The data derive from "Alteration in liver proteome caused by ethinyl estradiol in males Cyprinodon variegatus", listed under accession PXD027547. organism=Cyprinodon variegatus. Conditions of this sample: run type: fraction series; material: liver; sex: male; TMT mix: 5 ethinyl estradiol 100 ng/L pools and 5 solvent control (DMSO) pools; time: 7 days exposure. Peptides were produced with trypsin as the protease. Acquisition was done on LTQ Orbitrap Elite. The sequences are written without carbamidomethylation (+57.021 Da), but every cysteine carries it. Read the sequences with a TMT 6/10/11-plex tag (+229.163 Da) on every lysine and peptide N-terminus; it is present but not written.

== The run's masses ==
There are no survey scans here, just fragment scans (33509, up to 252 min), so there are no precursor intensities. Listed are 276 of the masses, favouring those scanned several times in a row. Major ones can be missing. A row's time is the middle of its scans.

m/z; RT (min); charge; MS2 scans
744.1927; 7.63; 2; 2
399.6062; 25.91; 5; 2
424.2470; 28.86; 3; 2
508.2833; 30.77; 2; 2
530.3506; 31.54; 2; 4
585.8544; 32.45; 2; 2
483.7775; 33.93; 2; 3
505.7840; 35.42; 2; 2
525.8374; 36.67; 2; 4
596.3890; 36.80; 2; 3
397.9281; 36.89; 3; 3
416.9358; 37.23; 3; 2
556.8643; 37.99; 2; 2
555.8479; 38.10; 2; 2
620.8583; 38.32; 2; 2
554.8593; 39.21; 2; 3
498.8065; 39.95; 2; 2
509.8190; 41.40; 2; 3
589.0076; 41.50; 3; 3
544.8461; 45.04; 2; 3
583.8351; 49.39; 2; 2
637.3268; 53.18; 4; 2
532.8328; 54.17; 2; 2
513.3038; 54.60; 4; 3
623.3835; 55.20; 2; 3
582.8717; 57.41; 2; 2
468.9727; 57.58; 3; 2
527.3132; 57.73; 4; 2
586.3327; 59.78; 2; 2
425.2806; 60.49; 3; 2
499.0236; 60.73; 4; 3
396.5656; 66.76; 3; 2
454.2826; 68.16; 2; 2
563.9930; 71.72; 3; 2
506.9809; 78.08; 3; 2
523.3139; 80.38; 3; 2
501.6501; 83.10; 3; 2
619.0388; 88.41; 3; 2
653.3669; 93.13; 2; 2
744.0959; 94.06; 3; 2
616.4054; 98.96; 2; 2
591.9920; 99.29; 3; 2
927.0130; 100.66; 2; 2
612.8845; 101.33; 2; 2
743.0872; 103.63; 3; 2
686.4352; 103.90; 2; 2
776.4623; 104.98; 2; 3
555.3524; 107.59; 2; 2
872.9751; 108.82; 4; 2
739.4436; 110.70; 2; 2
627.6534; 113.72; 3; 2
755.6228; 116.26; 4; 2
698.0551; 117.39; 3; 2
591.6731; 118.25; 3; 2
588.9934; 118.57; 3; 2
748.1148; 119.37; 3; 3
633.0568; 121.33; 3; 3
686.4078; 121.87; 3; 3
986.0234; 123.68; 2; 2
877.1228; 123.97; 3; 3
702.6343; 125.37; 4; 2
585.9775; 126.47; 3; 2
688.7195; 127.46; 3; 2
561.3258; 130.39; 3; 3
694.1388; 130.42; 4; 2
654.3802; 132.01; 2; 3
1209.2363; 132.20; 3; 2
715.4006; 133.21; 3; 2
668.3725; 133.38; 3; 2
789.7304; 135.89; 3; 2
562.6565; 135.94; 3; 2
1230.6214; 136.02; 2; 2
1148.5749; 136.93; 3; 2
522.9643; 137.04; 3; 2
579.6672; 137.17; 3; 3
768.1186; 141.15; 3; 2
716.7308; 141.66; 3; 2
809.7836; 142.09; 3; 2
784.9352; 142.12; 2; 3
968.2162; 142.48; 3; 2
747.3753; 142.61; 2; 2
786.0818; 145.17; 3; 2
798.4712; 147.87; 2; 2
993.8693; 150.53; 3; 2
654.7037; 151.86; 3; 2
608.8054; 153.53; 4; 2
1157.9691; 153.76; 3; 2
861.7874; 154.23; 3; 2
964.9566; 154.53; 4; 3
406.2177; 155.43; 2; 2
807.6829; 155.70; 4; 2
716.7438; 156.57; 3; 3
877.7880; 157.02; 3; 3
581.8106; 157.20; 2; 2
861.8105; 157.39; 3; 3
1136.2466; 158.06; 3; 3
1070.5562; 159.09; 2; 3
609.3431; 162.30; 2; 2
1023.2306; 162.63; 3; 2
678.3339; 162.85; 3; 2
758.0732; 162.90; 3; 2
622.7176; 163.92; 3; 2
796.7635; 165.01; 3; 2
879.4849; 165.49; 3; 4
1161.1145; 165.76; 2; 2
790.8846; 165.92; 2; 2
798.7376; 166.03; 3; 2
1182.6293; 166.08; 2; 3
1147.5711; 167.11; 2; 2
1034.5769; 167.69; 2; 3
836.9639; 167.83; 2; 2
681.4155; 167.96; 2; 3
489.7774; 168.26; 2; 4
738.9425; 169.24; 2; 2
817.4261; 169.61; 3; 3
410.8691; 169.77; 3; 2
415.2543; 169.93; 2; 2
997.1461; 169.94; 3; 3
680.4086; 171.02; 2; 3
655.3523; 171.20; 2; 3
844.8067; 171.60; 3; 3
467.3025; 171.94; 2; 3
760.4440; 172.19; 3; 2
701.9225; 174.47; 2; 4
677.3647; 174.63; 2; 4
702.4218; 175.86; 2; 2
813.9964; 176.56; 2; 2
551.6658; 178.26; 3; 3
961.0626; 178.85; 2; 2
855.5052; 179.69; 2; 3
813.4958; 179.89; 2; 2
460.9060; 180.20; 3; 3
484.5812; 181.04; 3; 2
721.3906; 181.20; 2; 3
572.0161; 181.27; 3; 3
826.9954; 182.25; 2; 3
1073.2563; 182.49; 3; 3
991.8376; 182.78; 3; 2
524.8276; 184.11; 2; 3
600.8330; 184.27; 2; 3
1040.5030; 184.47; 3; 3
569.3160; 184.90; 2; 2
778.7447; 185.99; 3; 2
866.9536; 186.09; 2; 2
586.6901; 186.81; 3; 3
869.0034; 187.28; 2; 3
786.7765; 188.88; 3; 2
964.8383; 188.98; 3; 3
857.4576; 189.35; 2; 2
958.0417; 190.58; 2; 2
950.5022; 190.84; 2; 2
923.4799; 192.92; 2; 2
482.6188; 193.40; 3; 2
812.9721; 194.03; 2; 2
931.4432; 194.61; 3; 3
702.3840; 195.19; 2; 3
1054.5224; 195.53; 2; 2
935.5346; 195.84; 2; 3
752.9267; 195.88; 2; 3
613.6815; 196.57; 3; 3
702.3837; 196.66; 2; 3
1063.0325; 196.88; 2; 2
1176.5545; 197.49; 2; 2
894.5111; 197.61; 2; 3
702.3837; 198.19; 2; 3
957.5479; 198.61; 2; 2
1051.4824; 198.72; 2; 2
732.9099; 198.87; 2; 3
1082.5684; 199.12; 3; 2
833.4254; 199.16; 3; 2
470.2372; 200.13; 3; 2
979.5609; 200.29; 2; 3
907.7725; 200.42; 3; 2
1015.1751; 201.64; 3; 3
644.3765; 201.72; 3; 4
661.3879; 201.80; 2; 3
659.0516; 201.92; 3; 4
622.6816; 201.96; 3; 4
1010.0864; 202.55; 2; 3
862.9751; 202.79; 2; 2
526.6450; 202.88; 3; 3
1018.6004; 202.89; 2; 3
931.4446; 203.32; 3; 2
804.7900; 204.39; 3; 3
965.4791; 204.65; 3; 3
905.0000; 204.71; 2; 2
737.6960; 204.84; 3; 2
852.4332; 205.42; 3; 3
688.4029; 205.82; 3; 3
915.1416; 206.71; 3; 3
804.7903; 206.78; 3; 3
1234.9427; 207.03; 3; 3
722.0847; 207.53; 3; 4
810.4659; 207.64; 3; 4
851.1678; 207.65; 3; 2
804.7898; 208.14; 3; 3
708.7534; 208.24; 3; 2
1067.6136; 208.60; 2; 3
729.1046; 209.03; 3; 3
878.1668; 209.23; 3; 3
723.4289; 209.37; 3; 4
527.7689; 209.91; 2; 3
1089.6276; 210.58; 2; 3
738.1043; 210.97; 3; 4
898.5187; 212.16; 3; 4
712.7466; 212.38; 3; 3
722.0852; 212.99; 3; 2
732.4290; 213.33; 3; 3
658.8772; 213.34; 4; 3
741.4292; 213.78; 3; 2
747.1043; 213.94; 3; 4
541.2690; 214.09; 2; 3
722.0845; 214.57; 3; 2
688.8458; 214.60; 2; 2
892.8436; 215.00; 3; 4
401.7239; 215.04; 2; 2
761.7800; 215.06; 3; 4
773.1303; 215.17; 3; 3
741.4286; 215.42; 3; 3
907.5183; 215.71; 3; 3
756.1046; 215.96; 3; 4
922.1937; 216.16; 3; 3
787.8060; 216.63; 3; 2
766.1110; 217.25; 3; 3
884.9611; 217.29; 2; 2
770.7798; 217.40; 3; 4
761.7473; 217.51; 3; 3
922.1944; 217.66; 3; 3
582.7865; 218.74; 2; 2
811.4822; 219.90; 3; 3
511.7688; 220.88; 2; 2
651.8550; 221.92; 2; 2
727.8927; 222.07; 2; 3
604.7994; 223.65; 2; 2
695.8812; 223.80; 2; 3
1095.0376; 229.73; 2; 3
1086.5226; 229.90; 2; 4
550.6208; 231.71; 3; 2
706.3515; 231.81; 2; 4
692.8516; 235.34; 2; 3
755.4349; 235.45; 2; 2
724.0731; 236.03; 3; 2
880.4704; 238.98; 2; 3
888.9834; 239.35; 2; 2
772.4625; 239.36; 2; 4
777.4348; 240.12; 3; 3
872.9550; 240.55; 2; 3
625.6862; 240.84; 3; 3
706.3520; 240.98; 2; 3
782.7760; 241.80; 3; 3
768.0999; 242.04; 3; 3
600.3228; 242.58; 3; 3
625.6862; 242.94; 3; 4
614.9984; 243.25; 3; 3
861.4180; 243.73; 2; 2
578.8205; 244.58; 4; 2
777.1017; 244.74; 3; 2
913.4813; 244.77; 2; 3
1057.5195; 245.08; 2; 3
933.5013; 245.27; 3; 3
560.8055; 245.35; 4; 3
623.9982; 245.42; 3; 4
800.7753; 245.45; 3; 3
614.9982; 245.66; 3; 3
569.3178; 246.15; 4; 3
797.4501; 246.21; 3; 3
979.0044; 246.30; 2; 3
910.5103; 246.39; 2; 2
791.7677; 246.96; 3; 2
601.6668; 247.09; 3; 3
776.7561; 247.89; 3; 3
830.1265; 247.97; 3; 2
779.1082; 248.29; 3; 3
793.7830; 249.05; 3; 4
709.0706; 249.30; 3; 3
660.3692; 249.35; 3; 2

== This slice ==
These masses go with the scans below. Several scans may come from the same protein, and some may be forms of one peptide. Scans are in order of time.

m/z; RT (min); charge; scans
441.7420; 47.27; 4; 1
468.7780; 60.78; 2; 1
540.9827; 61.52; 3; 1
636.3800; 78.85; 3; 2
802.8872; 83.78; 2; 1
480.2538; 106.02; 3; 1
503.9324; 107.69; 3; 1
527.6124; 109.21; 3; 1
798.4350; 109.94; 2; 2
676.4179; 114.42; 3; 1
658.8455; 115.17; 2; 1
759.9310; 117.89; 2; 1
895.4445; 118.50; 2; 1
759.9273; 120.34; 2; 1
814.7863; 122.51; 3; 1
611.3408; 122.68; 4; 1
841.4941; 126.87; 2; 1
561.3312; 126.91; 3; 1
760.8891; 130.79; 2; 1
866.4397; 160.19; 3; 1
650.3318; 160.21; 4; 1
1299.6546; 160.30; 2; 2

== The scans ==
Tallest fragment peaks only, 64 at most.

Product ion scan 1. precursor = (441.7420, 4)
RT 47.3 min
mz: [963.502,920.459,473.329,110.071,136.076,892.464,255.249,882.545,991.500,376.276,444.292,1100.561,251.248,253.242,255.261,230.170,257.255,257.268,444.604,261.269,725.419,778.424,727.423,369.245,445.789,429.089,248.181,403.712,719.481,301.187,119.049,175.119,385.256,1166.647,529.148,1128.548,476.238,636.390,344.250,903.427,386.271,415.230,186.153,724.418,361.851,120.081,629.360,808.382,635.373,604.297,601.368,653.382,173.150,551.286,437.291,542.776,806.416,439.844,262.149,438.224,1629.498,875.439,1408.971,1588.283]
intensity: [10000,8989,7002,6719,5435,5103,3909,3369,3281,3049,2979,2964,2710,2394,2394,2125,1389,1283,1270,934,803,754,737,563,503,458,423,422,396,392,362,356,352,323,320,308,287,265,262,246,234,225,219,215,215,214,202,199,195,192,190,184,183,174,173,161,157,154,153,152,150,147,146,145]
Call: RPYCNAHYPK - 99%
Peak assignments:
ion	m/z
immonium H	110.071
immonium Y	136.076
cleaved tag	230.170
y1	376.276
b1	386.271
b4(2+)	403.712
y2	473.329
b3-NH3	629.360
y3	636.390
a4	778.424
b4	806.416
a5	892.464
b5-NH3	903.427
b5	920.459
a6	963.502
b6	991.500
a7	1100.561
b7	1128.548

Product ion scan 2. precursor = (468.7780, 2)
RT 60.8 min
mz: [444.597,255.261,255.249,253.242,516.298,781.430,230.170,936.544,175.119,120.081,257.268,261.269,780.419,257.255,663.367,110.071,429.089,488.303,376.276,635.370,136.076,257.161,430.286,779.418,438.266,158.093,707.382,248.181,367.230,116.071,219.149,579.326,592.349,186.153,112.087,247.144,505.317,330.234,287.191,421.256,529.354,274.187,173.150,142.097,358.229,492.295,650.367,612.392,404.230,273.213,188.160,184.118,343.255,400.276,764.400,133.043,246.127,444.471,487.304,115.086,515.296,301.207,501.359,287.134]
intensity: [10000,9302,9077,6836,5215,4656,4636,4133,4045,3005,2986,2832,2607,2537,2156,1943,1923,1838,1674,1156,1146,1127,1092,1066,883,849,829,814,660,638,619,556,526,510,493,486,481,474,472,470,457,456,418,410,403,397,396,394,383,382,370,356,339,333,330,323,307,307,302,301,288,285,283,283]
Call: GASAFVR - 99%
Peak assignments:
ion	m/z
immonium R-NH3	112.087
immonium F	120.081
y1-NH3	158.093
y1	175.119
cleaved tag	230.170
y2-NH3	257.161
y2	274.187
b1	287.191
a2	330.234
b2	358.229
y3-NH3	404.230
y3	421.256
a4	488.303
y4	492.295
b4	516.298
y5	579.326
a5	635.370
y6	650.367
b5	663.367
parent	936.544

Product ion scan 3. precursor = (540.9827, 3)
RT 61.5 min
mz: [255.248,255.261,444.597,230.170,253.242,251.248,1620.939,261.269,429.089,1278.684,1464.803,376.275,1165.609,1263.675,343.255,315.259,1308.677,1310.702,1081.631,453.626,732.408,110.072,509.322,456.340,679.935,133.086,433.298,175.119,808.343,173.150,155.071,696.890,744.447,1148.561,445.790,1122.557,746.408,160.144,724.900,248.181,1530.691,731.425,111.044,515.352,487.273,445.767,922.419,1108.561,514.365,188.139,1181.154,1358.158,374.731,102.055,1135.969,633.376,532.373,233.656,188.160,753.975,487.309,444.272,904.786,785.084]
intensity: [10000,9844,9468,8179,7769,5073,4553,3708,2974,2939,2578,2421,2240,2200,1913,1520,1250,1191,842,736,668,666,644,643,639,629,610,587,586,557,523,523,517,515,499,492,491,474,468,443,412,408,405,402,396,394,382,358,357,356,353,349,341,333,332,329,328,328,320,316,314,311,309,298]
Call: LIGSSGESERK - 90%
Peak assignments:
ion	m/z
immonium E	102.055
cleaved tag	230.170
a1	315.259
b1	343.255
y4(2+)	374.731
y1	376.275
b2	456.340
y2-H2O	514.365
y2-NH3	515.352
y2	532.373
y4-NH3	731.425
b6	744.447
y9-NH3	1148.561
y9	1165.609
y10	1278.684
parent	1620.939

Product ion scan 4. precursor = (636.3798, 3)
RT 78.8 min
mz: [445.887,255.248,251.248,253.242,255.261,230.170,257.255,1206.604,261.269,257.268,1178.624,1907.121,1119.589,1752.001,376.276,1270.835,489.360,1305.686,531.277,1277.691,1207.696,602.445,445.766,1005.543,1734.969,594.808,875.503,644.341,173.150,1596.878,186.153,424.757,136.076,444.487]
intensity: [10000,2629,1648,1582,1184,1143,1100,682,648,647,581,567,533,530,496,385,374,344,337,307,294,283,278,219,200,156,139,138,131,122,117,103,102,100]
Call: CKEENSVILK - 90%
Peak assignments:
ion	m/z
cleaved tag	230.170
y1	376.276
y2	489.360
b6-H2O(2+)	594.808
y3	602.445
b7-H2O(2+)	644.341
b4	1005.543
b5	1119.589
a7	1277.691
b7	1305.686
parent	1907.121

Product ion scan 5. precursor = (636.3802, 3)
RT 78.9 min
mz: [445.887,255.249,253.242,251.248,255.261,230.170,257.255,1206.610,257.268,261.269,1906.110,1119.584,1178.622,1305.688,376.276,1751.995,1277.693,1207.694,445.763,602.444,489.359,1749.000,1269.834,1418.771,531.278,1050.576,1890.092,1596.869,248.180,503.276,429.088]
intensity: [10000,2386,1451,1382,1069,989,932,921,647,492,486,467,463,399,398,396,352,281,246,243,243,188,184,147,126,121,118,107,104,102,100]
Same precursor as scan 4 and at about the same time. The peaks in common include that scan's b5, b7, y1, y2 and y3.
Call: CKEENSVILK - 90%
Peak assignments:
ion	m/z
cleaved tag	230.170
y1	376.276
y2	489.359
b4(2+)	503.276
y3	602.444
b5	1119.584
a6	1178.622
b6	1206.610
a7	1277.693
b7	1305.688
b8	1418.771

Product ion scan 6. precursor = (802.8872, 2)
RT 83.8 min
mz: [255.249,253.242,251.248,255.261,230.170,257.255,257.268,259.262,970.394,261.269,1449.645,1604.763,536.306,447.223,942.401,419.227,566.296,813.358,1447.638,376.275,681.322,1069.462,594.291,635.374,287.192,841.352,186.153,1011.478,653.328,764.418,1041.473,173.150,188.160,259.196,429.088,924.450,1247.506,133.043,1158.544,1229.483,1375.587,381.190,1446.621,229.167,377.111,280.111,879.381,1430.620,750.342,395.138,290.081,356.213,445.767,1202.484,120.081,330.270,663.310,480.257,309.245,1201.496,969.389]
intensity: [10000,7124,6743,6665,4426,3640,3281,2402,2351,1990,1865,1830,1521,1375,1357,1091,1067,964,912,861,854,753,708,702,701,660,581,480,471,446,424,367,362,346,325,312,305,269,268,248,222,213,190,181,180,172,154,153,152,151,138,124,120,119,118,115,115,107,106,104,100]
Call: GCFSCEVCK - 99%
Peak assignments:
ion	m/z
immonium F	120.081
immonium C(cam)	133.043
cleaved tag	230.170
a1	259.196
b1	287.192
y1	376.275
int(SCE)	377.111
int(CFS)	395.138
a2	419.227
b2	447.223
y2	536.306
a3	566.296
b3	594.291
y3	635.374
a4	653.328
b4-H2O	663.310
b4	681.322
y4	764.418
a5	813.358
b5	841.352
y5	924.450
a6	942.401
b6	970.394
y6	1011.478
a7	1041.473
b7	1069.462
y7	1158.544
a8	1201.496
b8	1229.483
parent	1604.763

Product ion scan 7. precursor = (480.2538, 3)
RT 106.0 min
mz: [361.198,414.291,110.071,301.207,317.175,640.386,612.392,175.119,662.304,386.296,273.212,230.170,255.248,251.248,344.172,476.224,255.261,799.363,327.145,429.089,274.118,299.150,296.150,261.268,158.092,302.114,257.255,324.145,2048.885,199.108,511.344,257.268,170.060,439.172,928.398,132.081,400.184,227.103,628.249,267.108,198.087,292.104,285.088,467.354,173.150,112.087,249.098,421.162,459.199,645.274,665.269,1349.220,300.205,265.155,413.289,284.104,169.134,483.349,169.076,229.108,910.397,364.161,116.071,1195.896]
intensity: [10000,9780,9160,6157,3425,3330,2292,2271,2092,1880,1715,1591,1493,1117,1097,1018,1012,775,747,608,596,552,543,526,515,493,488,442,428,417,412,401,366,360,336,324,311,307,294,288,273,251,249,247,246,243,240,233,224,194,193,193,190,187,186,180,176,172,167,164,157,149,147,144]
Call: ALPEHWDWR - 99%
Peak assignments:
ion	m/z
immonium H	110.071
immonium R-NH3	112.087
y1-NH3	158.092
y1	175.119
int(PE-CO)	199.108
int(PE)	227.103
cleaved tag	230.170
int(EH-H2O)	249.098
int(EH)	267.108
a1	273.212
int(WD-CO)	274.118
int(HW-CO)	296.150
b1	301.207
int(WD)	302.114
int(HW)	324.145
y2-NH3	344.172
y2	361.198
int(PEH)	364.161
a2	386.296
y5(2+)	400.184
b2	414.291
int(HWD)	439.172
y3-NH3	459.199
y3	476.224
a3	483.349
b3	511.344
a4	612.392
b4	640.386
y4-NH3	645.274
y4	662.304
int(PEHWD)	665.269
y5	799.363
y6-H2O	910.397
y6	928.398

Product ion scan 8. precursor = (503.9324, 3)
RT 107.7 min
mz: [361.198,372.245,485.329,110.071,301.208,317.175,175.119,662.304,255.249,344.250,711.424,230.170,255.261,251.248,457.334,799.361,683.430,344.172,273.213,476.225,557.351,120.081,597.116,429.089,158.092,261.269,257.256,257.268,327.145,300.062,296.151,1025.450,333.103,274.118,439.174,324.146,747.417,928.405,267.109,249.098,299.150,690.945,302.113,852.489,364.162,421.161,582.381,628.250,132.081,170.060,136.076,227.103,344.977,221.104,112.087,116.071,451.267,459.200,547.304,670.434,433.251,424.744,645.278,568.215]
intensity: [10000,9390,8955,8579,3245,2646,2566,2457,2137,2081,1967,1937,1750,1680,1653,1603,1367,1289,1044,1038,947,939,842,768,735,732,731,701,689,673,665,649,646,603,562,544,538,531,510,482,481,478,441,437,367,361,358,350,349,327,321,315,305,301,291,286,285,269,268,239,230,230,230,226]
Compared with scan 7, the neutral mass is about 71.04 Da heavier. Shared peaks include that scan's b1, y1, y2, y3, y4, y5 and y6. Moved by the same mass: that scan's b2 to 485.329 (b3 here), b3 to 582.381 (b4 here), b4 to 711.424 (b5 here).
Call: AALPEHWDWR - 99%
Peak assignments:
ion	m/z
immonium H	110.071
immonium R-NH3	112.087
y1-NH3	158.092
y1	175.119
int(PE)	227.103
cleaved tag	230.170
int(EH-H2O)	249.098
int(EH)	267.109
a1	273.213
int(WD-CO)	274.118
int(HW-CO)	296.151
b1	301.208
int(WD)	302.113
int(HW)	324.146
y2-NH3	344.172
a2	344.250
y2	361.198
int(PEH)	364.162
b2	372.245
b6(2+)	424.744
int(HWD)	439.174
a3	457.334
y3-NH3	459.200
y3	476.225
b3	485.329
int(EHWD)	568.215
b4	582.381
y4-NH3	645.278
y4	662.304
a5	683.430
b5	711.424
y5	799.361
y6	928.405
y7	1025.450

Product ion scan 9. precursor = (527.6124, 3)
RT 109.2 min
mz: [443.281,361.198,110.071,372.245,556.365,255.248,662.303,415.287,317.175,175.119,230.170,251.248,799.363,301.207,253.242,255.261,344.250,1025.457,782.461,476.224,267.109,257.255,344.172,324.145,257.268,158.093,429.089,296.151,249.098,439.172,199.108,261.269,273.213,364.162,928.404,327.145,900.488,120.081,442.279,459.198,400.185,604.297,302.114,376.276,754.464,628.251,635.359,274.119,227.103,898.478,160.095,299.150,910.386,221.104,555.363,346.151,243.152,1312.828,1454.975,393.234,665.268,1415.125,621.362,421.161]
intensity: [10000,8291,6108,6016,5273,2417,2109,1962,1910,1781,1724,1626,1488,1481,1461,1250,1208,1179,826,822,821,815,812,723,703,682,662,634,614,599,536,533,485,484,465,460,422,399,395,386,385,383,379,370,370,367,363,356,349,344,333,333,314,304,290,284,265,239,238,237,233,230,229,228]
Compared with scan 8, the neutral mass is about 71.04 Da heavier. Recurring here: scan 8's b2, y1, y2, y3, y4, y5, y6 and y7. Shifted by that mass: scan 8's b3 to 556.365 (b4 here), b5 to 782.461 (b6 here).
Call: AAALPEHWDWR - 99%
Peak assignments:
ion	m/z
immonium H	110.071
y1-NH3	158.093
y1	175.119
int(PE-CO)	199.108
int(PE)	227.103
cleaved tag	230.170
int(EH-H2O)	249.098
int(EH)	267.109
a1	273.213
int(WD-CO)	274.119
int(HW-CO)	296.151
b1	301.207
int(WD)	302.114
int(HW)	324.145
y2-NH3	344.172
a2	344.250
int(PEH-H2O)	346.151
y2	361.198
int(PEH)	364.162
b2	372.245
y5(2+)	400.185
a3	415.287
int(HWD)	439.172
b3	443.281
y3-NH3	459.198
y3	476.224
b4	556.365
y4	662.303
int(PEHWD)	665.268
a6	754.464
b6	782.461
y5	799.363
y6	928.404
y7	1025.457

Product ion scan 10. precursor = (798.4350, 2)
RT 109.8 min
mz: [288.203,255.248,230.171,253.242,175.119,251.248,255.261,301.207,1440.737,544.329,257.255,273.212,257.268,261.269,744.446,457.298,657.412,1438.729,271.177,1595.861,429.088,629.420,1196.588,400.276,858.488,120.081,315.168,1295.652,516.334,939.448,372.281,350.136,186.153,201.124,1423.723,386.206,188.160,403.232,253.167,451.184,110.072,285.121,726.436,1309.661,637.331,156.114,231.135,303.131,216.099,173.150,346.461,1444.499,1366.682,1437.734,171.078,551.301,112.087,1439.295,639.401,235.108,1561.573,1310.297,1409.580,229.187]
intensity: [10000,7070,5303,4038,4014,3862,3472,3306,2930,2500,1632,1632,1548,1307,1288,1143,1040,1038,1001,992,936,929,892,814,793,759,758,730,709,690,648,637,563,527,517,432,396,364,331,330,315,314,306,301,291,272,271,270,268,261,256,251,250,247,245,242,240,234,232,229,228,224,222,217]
Call: AVGSISNTSFDIR - 99%
Peak assignments:
ion	m/z
immonium R-NH3	112.087
immonium F	120.081
y1	175.119
int(SI)	201.124
int(NT)	216.099
cleaved tag	230.171
int(SF)	235.108
y2-NH3	271.177
a1	273.212
int(SNT-H2O)	285.121
y2	288.203
b1	301.207
int(SNT)	303.131
int(ISN)	315.168
int(SFD)	350.136
a2	372.281
y3-NH3	386.206
b2	400.276
y3	403.232
int(TSFD)	451.184
b3	457.298
a4	516.334
b4	544.329
a5	629.420
y5	637.331
b5-H2O	639.401
b5	657.412
b6-H2O	726.436
b6	744.446
b7	858.488
y8	939.448
y11	1196.588
y12	1295.652
parent	1595.861

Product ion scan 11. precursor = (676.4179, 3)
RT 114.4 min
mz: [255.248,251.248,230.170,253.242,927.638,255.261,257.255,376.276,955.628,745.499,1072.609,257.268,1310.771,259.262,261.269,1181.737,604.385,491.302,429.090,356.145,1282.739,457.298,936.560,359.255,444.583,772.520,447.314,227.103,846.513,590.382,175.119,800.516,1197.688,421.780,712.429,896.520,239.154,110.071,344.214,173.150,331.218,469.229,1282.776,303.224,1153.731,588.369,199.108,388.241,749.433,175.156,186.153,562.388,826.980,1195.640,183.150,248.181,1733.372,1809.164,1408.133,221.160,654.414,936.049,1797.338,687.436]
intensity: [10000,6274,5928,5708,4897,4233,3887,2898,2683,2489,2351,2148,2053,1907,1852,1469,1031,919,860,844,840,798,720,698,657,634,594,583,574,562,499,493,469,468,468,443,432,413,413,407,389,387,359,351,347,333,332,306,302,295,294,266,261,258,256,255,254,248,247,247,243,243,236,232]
Call: TGKPIPEELLDK - 99%
Peak assignments:
ion	m/z
cleaved tag	230.170
a1	303.224
b1	331.218
int(PEE)	356.145
y1-NH3	359.255
y1	376.276
b2	388.241
b4(2+)	421.780
int(IPEE)	469.229
y2	491.302
y3	604.385
b9(2+)	712.429
b3	745.499
y5	846.513
a5	927.638
b5	955.628
y7	1072.609
a7	1153.731
b7	1181.737
y9	1282.739
a8	1282.776
b8	1310.771

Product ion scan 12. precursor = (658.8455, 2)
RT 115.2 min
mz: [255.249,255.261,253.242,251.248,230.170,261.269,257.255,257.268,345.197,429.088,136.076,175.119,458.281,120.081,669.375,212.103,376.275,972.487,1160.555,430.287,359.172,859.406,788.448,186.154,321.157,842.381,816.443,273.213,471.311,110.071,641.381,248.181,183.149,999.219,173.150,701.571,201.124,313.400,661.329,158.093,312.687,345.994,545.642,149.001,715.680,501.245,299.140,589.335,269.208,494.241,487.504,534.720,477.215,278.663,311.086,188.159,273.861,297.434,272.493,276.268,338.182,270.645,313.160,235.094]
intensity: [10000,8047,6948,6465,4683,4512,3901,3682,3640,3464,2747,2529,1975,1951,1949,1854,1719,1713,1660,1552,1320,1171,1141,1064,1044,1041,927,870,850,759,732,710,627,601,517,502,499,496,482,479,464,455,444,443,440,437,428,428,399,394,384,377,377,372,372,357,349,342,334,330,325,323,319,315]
Call: DIPNFYYR - 99%
Peak assignments:
ion	m/z
immonium F	120.081
immonium Y	136.076
y1-NH3	158.093
y1	175.119
cleaved tag	230.170
y2-NH3	321.157
y2	338.182
b1	345.197
int(PNF)	359.172
a2	430.287
b2	458.281
y3	501.245
a4	641.381
b4	669.375
a5	788.448
b5	816.443
y6-NH3	842.381
y6	859.406
y7	972.487

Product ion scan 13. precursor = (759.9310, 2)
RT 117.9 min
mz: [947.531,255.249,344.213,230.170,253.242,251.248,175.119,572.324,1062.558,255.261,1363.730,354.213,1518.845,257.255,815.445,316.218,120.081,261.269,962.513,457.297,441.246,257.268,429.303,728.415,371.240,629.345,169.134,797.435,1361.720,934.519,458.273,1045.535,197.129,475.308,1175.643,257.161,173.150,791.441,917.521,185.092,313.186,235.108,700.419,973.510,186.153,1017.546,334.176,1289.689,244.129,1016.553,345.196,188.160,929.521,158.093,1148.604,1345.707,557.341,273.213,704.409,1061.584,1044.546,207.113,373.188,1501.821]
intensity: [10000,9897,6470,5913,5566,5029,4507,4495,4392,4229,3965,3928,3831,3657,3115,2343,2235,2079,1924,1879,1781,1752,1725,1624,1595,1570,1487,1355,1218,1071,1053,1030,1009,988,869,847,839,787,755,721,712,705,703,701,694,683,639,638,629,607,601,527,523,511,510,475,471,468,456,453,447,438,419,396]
Call: NIN[+0.9840]GVSFVSPVR - 99%
Peak assignments:
ion	m/z
immonium F	120.081
y1-NH3	158.093
int(PV-CO)	169.134
y1	175.119
int(SP)	185.092
int(PV)	197.129
int(SF-CO)	207.113
cleaved tag	230.170
int(SF)	235.108
int(GVS)	244.129
y2-NH3	257.161
a1	316.218
int(VSF)	334.176
b1	344.213
y3-NH3	354.213
y3	371.240
a2	429.303
y4-NH3	441.246
b2	457.297
y4	458.273
y5	557.341
b3	572.324
b4	629.345
a5	700.419
y6	704.409
b5	728.415
y7	791.441
b6-H2O	797.435
b6	815.445
y9-H2O	929.521
a7	934.519
y9	947.531
b7	962.513
y10-NH3	1045.535
b8	1061.584
y10	1062.558
y11	1175.643
parent	1518.845

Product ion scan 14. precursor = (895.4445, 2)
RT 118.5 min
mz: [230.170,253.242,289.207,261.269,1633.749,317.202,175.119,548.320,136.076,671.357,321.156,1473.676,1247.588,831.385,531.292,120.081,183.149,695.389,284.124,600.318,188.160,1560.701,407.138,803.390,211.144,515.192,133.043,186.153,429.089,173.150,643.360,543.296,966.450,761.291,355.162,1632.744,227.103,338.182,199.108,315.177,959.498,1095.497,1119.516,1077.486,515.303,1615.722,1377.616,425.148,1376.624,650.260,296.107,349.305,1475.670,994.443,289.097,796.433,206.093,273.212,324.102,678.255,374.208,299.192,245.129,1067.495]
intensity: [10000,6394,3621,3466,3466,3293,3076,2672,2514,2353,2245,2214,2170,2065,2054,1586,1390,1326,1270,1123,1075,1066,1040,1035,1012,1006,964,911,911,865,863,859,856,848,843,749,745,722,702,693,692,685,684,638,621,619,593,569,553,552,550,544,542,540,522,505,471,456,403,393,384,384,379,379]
Call: SPEGACYTFPIYR - 99%
Peak assignments:
ion	m/z
immonium F	120.081
immonium C(cam)	133.043
immonium Y	136.076
y1	175.119
int(PI-CO)	183.149
int(PE-CO)	199.108
int(PI)	211.144
int(PE)	227.103
cleaved tag	230.170
int(FP)	245.129
int(PEG)	284.124
int(GAC)	289.097
a1	289.207
int(CY-CO)	296.107
b1	317.202
y2-NH3	321.156
int(CY)	324.102
y2	338.182
int(PEGA)	355.162
int(PIY)	374.208
int(CYT-H2O)	407.138
int(CYT)	425.148
int(PEGAC)	515.192
a3	515.303
y4-NH3	531.292
b3	543.296
y4	548.320
b4	600.318
a5	643.360
b5	671.357
int(PEGACY)	678.255
y5	695.389
y6	796.433
a6	803.390
b6	831.385
y7	959.498
a7	966.450
b7	994.443
a8	1067.495
b8-H2O	1077.486
b8	1095.497
y10	1247.588
y11	1376.624
y11+i	1377.616
y12	1473.676

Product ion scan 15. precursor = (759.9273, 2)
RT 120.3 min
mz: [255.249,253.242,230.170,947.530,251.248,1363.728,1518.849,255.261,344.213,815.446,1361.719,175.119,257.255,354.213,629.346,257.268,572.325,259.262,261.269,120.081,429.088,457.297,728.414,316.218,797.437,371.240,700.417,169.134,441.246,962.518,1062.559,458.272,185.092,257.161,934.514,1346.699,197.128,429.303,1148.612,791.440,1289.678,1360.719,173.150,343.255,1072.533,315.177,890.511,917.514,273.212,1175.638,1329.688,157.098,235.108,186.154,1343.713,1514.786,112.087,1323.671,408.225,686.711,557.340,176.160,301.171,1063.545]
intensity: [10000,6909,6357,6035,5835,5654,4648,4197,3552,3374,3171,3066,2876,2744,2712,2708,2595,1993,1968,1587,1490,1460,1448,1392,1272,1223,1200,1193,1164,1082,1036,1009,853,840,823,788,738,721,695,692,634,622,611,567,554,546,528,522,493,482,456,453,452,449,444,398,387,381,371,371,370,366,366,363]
Same precursor as scan 13, but 2 min later. Shared peaks include scan 13's y1, y3, y4, y5, y7, y9, y10 and y11.
Call: NIN[+0.9840]GVSFVSPVR - 99%
Peak assignments:
ion	m/z
immonium R-NH3	112.087
immonium F	120.081
y1	175.119
cleaved tag	230.170
y2-NH3	257.161
a1	316.218
b1	344.213
y3-NH3	354.213
y3	371.240
a2	429.303
y4-NH3	441.246
b2	457.297
y4	458.272
y5	557.340
b3	572.325
b4	629.346
a5	700.417
b5	728.414
y7	791.440
b6-H2O	797.437
b6	815.446
y8	890.511
a7	934.514
y9	947.530
b7	962.518
y10	1062.559
b9	1148.612
y11	1175.638
parent	1518.849

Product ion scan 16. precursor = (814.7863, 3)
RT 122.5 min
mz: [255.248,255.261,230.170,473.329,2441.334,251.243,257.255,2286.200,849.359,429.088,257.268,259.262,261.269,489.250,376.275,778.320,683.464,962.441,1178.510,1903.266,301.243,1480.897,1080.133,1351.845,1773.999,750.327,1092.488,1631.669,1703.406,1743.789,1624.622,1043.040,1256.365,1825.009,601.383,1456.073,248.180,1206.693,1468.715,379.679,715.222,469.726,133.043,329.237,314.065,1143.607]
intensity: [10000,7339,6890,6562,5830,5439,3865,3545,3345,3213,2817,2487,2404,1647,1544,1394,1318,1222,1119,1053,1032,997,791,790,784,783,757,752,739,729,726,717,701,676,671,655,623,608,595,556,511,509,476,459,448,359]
Call: GSDECAIESIAVAARPIPK - 99%
Peak assignments:
ion	m/z
immonium C(cam)	133.043
cleaved tag	230.170
y1	376.275
y2	473.329
b3	489.250
y4	683.464
a5	750.327
b5	778.320
b6	849.359
b7	962.441
b9	1178.510
y11	1351.845
y12	1480.897

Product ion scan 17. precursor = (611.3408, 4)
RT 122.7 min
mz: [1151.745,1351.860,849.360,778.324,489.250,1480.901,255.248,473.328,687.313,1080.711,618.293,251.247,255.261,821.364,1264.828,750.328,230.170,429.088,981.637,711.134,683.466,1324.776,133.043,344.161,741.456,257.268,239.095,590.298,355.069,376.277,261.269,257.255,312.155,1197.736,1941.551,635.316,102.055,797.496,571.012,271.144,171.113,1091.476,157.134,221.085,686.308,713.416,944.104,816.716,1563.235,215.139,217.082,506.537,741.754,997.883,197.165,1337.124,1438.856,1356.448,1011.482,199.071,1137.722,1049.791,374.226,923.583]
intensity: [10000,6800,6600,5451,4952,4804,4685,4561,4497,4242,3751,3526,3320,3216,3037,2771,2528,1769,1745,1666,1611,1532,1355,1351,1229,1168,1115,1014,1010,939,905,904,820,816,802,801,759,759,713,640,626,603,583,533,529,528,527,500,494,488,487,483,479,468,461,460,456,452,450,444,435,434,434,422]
Same neutral mass as scan 16, at another charge and at about the same time. Shared peaks include scan 16's b3, b5, b6, y1, y2, y4, y11 and y12.
Call: GSDECAIESIAVAARPIPK - 99%
Peak assignments:
ion	m/z
immonium E	102.055
immonium C(cam)	133.043
int(AV)	171.113
int(ES-H2O)	199.071
int(ES)	217.082
cleaved tag	230.170
b2	374.226
y1	376.277
y2	473.328
b3	489.250
a4	590.298
b4	618.293
y4	683.466
a5	750.328
b5	778.324
y13(2+)	797.496
a6	821.364
b6	849.360
y7	981.637
y8	1080.711
b8	1091.476
y9	1151.745
y10	1264.828
y11	1351.860
y12	1480.901

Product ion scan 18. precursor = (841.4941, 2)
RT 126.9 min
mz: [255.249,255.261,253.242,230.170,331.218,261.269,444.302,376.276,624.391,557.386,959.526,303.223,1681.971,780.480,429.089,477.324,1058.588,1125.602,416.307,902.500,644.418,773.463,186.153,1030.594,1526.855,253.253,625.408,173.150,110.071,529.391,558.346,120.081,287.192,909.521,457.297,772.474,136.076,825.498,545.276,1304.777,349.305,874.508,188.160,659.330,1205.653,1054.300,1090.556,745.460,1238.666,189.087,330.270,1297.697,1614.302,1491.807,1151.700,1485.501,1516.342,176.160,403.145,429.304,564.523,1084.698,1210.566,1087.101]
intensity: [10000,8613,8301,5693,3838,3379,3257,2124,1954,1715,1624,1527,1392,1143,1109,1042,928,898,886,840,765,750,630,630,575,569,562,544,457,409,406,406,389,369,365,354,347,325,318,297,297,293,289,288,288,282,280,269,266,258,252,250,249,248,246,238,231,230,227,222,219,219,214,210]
Call: TLISEEGVFTK - 99%
Peak assignments:
ion	m/z
immonium F	120.081
cleaved tag	230.170
a1	303.223
b1	331.218
y1	376.276
int(SEEG)	403.145
a2	416.307
b2	444.302
y2	477.324
a3	529.391
b3	557.386
y3	624.391
b4	644.418
b5	773.463
y5	780.480
a6	874.508
b6	902.500
y6	909.521
b7	959.526
a8	1030.594
b8	1058.588
y8	1125.602
b9	1205.653
y9	1238.666
parent	1681.971

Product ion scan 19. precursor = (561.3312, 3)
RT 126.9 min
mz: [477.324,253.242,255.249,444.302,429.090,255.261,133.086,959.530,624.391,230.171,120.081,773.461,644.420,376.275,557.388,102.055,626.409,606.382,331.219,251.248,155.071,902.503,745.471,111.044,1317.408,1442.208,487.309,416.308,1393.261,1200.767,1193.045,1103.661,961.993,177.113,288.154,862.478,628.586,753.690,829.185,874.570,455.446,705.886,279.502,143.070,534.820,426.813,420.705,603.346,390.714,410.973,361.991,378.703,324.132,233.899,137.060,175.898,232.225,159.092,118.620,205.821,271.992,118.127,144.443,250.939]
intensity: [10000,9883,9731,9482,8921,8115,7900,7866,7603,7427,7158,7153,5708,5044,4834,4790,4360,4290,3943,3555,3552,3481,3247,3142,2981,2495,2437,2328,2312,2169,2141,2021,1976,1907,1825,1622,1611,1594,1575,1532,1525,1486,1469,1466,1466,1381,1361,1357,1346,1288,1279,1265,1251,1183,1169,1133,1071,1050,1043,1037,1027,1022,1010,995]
Same neutral mass as scan 18, at another charge and at about the same time. The peaks in common include that scan's b3, b4, b5, b6, b7, y1, y2 and y3.
Call: TLISEEGVFTK - 99%
Peak assignments:
ion	m/z
immonium E	102.055
immonium F	120.081
cleaved tag	230.171
b1	331.219
y1	376.275
a2	416.308
b2	444.302
y2	477.324
b3	557.388
y3-H2O	606.382
y3	624.391
b4-H2O	626.409
b4	644.420
a5	745.471
b5	773.461
b6	902.503
b7	959.530

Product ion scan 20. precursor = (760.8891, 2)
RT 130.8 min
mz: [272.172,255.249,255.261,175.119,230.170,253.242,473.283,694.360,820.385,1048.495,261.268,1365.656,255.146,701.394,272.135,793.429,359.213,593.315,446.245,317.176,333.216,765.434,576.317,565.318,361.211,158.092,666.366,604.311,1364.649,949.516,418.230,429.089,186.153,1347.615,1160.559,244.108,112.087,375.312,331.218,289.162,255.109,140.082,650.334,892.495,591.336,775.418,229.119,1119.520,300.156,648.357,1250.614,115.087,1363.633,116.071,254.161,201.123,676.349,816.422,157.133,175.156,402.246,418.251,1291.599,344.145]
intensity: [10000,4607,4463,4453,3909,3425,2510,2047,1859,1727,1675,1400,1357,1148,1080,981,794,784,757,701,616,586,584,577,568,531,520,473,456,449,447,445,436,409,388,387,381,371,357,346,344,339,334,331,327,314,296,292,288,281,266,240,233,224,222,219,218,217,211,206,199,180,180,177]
Call: MGWTDLDAINR - 99%
Peak assignments:
ion	m/z
immonium R-NH3	112.087
y1-NH3	158.092
y1	175.119
cleaved tag	230.170
y2-NH3	272.135
y2	289.162
int(LDA)	300.156
a1	333.216
int(DLD)	344.145
b1	361.211
y3	402.246
b2	418.230
y4	473.283
a3	576.317
b3	604.311
y6	701.394
y7	816.422
b5	820.385
b7	1048.495
y10	1160.559
Likely also present: ESFTVVGWDPR (2+, m/z 761.40): y2 272.172, b2 446.245, b3 593.315, b4 694.360, b5 793.429, b6 892.495, b7 949.516

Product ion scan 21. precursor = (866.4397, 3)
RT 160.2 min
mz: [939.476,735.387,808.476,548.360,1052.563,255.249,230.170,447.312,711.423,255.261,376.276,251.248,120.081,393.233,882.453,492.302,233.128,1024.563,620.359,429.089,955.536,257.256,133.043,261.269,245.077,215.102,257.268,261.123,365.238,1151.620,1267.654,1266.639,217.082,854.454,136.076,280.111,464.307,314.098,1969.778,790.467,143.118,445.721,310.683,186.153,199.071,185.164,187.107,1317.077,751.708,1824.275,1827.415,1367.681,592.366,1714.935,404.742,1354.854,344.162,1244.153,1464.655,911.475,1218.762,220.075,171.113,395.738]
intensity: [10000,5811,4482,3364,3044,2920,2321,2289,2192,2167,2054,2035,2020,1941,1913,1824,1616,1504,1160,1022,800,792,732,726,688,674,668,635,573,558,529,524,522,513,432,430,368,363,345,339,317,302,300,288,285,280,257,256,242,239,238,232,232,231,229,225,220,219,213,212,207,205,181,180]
Call: YVQDFGIVDESCFPYTAK - 99%
Peak assignments:
ion	m/z
immonium F	120.081
immonium C(cam)	133.043
immonium Y	136.076
int(GI-CO)	143.118
int(GI)	171.113
int(VD-CO)	187.107
int(ES-H2O)	199.071
int(VD)	215.102
int(ES)	217.082
cleaved tag	230.170
int(PY-CO)	233.128
int(DE)	245.077
int(PY)	261.123
a1	365.238
y1	376.276
b1	393.233
y5-H2O(2+)	395.738
y5(2+)	404.742
y2	447.312
a2	464.307
b2	492.302
y3	548.360
a3	592.366
b3	620.359
y4	711.423
b4	735.387
y5-H2O	790.467
y5	808.476
a5	854.454
b5	882.453
a6	911.475
b6	939.476
y6	955.536
a7	1024.563
b7	1052.563
b8	1151.620

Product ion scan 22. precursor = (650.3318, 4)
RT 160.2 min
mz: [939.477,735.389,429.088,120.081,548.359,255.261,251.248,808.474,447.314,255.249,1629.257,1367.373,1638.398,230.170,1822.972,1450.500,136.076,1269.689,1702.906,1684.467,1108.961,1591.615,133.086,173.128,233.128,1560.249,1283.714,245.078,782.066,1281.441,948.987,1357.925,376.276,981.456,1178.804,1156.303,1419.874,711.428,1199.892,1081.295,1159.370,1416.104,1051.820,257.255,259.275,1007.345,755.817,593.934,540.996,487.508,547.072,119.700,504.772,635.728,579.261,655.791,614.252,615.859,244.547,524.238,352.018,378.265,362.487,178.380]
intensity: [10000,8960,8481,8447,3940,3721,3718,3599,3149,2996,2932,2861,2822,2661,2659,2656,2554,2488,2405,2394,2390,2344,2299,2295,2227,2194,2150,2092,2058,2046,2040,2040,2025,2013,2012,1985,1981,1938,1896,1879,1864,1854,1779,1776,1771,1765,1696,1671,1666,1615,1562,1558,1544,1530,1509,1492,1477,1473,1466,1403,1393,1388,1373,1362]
Call: YVQDFGIVDESCFPYTAK selected as M+1 - 90%
Peak assignments:
ion	m/z
immonium F	120.081
immonium Y	136.076
cleaved tag	230.170
y1	376.276
y2	447.314
y3	548.359
y4	711.428
b4	735.389
y5	808.474
b6	939.477

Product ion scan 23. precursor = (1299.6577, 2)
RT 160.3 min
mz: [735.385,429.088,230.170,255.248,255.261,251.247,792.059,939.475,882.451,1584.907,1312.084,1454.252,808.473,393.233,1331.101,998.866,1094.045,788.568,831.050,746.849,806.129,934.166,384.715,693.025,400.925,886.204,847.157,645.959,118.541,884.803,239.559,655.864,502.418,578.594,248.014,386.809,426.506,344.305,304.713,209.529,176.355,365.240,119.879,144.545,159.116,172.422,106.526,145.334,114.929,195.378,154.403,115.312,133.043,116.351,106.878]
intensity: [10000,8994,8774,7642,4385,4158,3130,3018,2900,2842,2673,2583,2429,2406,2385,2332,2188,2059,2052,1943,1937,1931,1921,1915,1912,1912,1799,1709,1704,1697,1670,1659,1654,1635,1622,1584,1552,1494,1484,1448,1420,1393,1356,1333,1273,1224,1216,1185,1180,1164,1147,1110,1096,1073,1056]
Call: YVQDFGIVDESCFPYTAK selected as M+1 - 70%
Peak assignments:
ion	m/z
immonium C(cam)	133.043
cleaved tag	230.170
a1	365.240
b1	393.233
b4	735.385
y5	808.473
b5	882.451
b6	939.475

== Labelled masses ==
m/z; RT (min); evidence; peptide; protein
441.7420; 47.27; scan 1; RPYCNAHYPK; LIM and SH3 domain protein 1 (A0A3Q2E3X3)
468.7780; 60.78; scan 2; GASAFVR; Arachidonate 15-lipoxygenase B-like (A0A3Q2GQK1)
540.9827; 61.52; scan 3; LIGSSGESERK; Arachidonate 15-lipoxygenase B-like (A0A3Q2GQK1)
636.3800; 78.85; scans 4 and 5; CKEENSVILK; Thimet oligopeptidase (A0A3Q2CY70)
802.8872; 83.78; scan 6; GCFSCEVCK; LIM and SH3 domain protein 1 (A0A3Q2E3X3)
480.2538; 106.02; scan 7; ALPEHWDWR; Dipeptidyl peptidase 1 (A0A3Q2G0X3)
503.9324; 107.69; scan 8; AALPEHWDWR; Dipeptidyl peptidase 1 (A0A3Q2G0X3)
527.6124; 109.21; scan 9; AAALPEHWDWR; Dipeptidyl peptidase 1 (A0A3Q2G0X3)
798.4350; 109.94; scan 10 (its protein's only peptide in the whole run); AVGSISNTSFDIR; Clustered mitochondria protein homolog (A0A3Q2E707) (rests on one peptide)
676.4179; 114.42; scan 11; TGKPIPEELLDK; Thimet oligopeptidase (A0A3Q2CY70)
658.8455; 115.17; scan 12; DIPNFYYR; Arachidonate 15-lipoxygenase B-like (A0A3Q2GQK1)
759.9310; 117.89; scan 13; NIN[+0.9840]GVSFVSPVR; Dipeptidyl peptidase 1 (A0A3Q2G0X3)
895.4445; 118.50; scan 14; SPEGACYTFPIYR; Arachidonate 15-lipoxygenase B-like (A0A3Q2GQK1)
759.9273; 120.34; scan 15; NIN[+0.9840]GVSFVSPVR; Dipeptidyl peptidase 1 (A0A3Q2G0X3)
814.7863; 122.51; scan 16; GSDECAIESIAVAARPIPK; Dipeptidyl peptidase 1 (A0A3Q2G0X3)
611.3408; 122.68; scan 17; GSDECAIESIAVAARPIPK; Dipeptidyl peptidase 1 (A0A3Q2G0X3)
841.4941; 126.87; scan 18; TLISEEGVFTK; Arachidonate 15-lipoxygenase B-like (A0A3Q2GQK1)
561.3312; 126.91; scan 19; TLISEEGVFTK; Arachidonate 15-lipoxygenase B-like (A0A3Q2GQK1)
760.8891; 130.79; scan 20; MGWTDLDAINR; Arachidonate 15-lipoxygenase B-like (A0A3Q2GQK1)
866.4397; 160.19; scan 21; YVQDFGIVDESCFPYTAK; Dipeptidyl peptidase 1 (A0A3Q2G0X3)
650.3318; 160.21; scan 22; YVQDFGIVDESCFPYTAK selected as M+1; Dipeptidyl peptidase 1 (A0A3Q2G0X3)
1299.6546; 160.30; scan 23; YVQDFGIVDESCFPYTAK selected as M+1 (uncertain); Dipeptidyl peptidase 1 (A0A3Q2G0X3), if the peptide is right

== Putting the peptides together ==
- Scans 1 and 6: 2 peptides of LIM and SH3 domain protein 1 (A0A3Q2E3X3). These scans cover residues 28-36 and 50-59 of its 235 residues.
- Scans 2, 3, 12, 14, 18, 19 and 20: 6 peptides of Arachidonate 15-lipoxygenase B-like (A0A3Q2GQK1). These scans cover residues 26-36, 43-49, 93-105, 202-212, 415-425 and 463-470 of its 672 residues.
- Scans 4, 5 and 11: 2 peptides of Thimet oligopeptidase (A0A3Q2CY70). These scans cover residues 244-253 and 523-534 of its 685 residues.
- Scans 7, 8, 9, 13, 15, 16, 17, 21 and 22: 6 peptides of Dipeptidyl peptidase 1 (A0A3Q2G0X3). These scans cover residues 221-243, 302-319 and 436-454 of its 455 residues. Scan 23 may belong here too.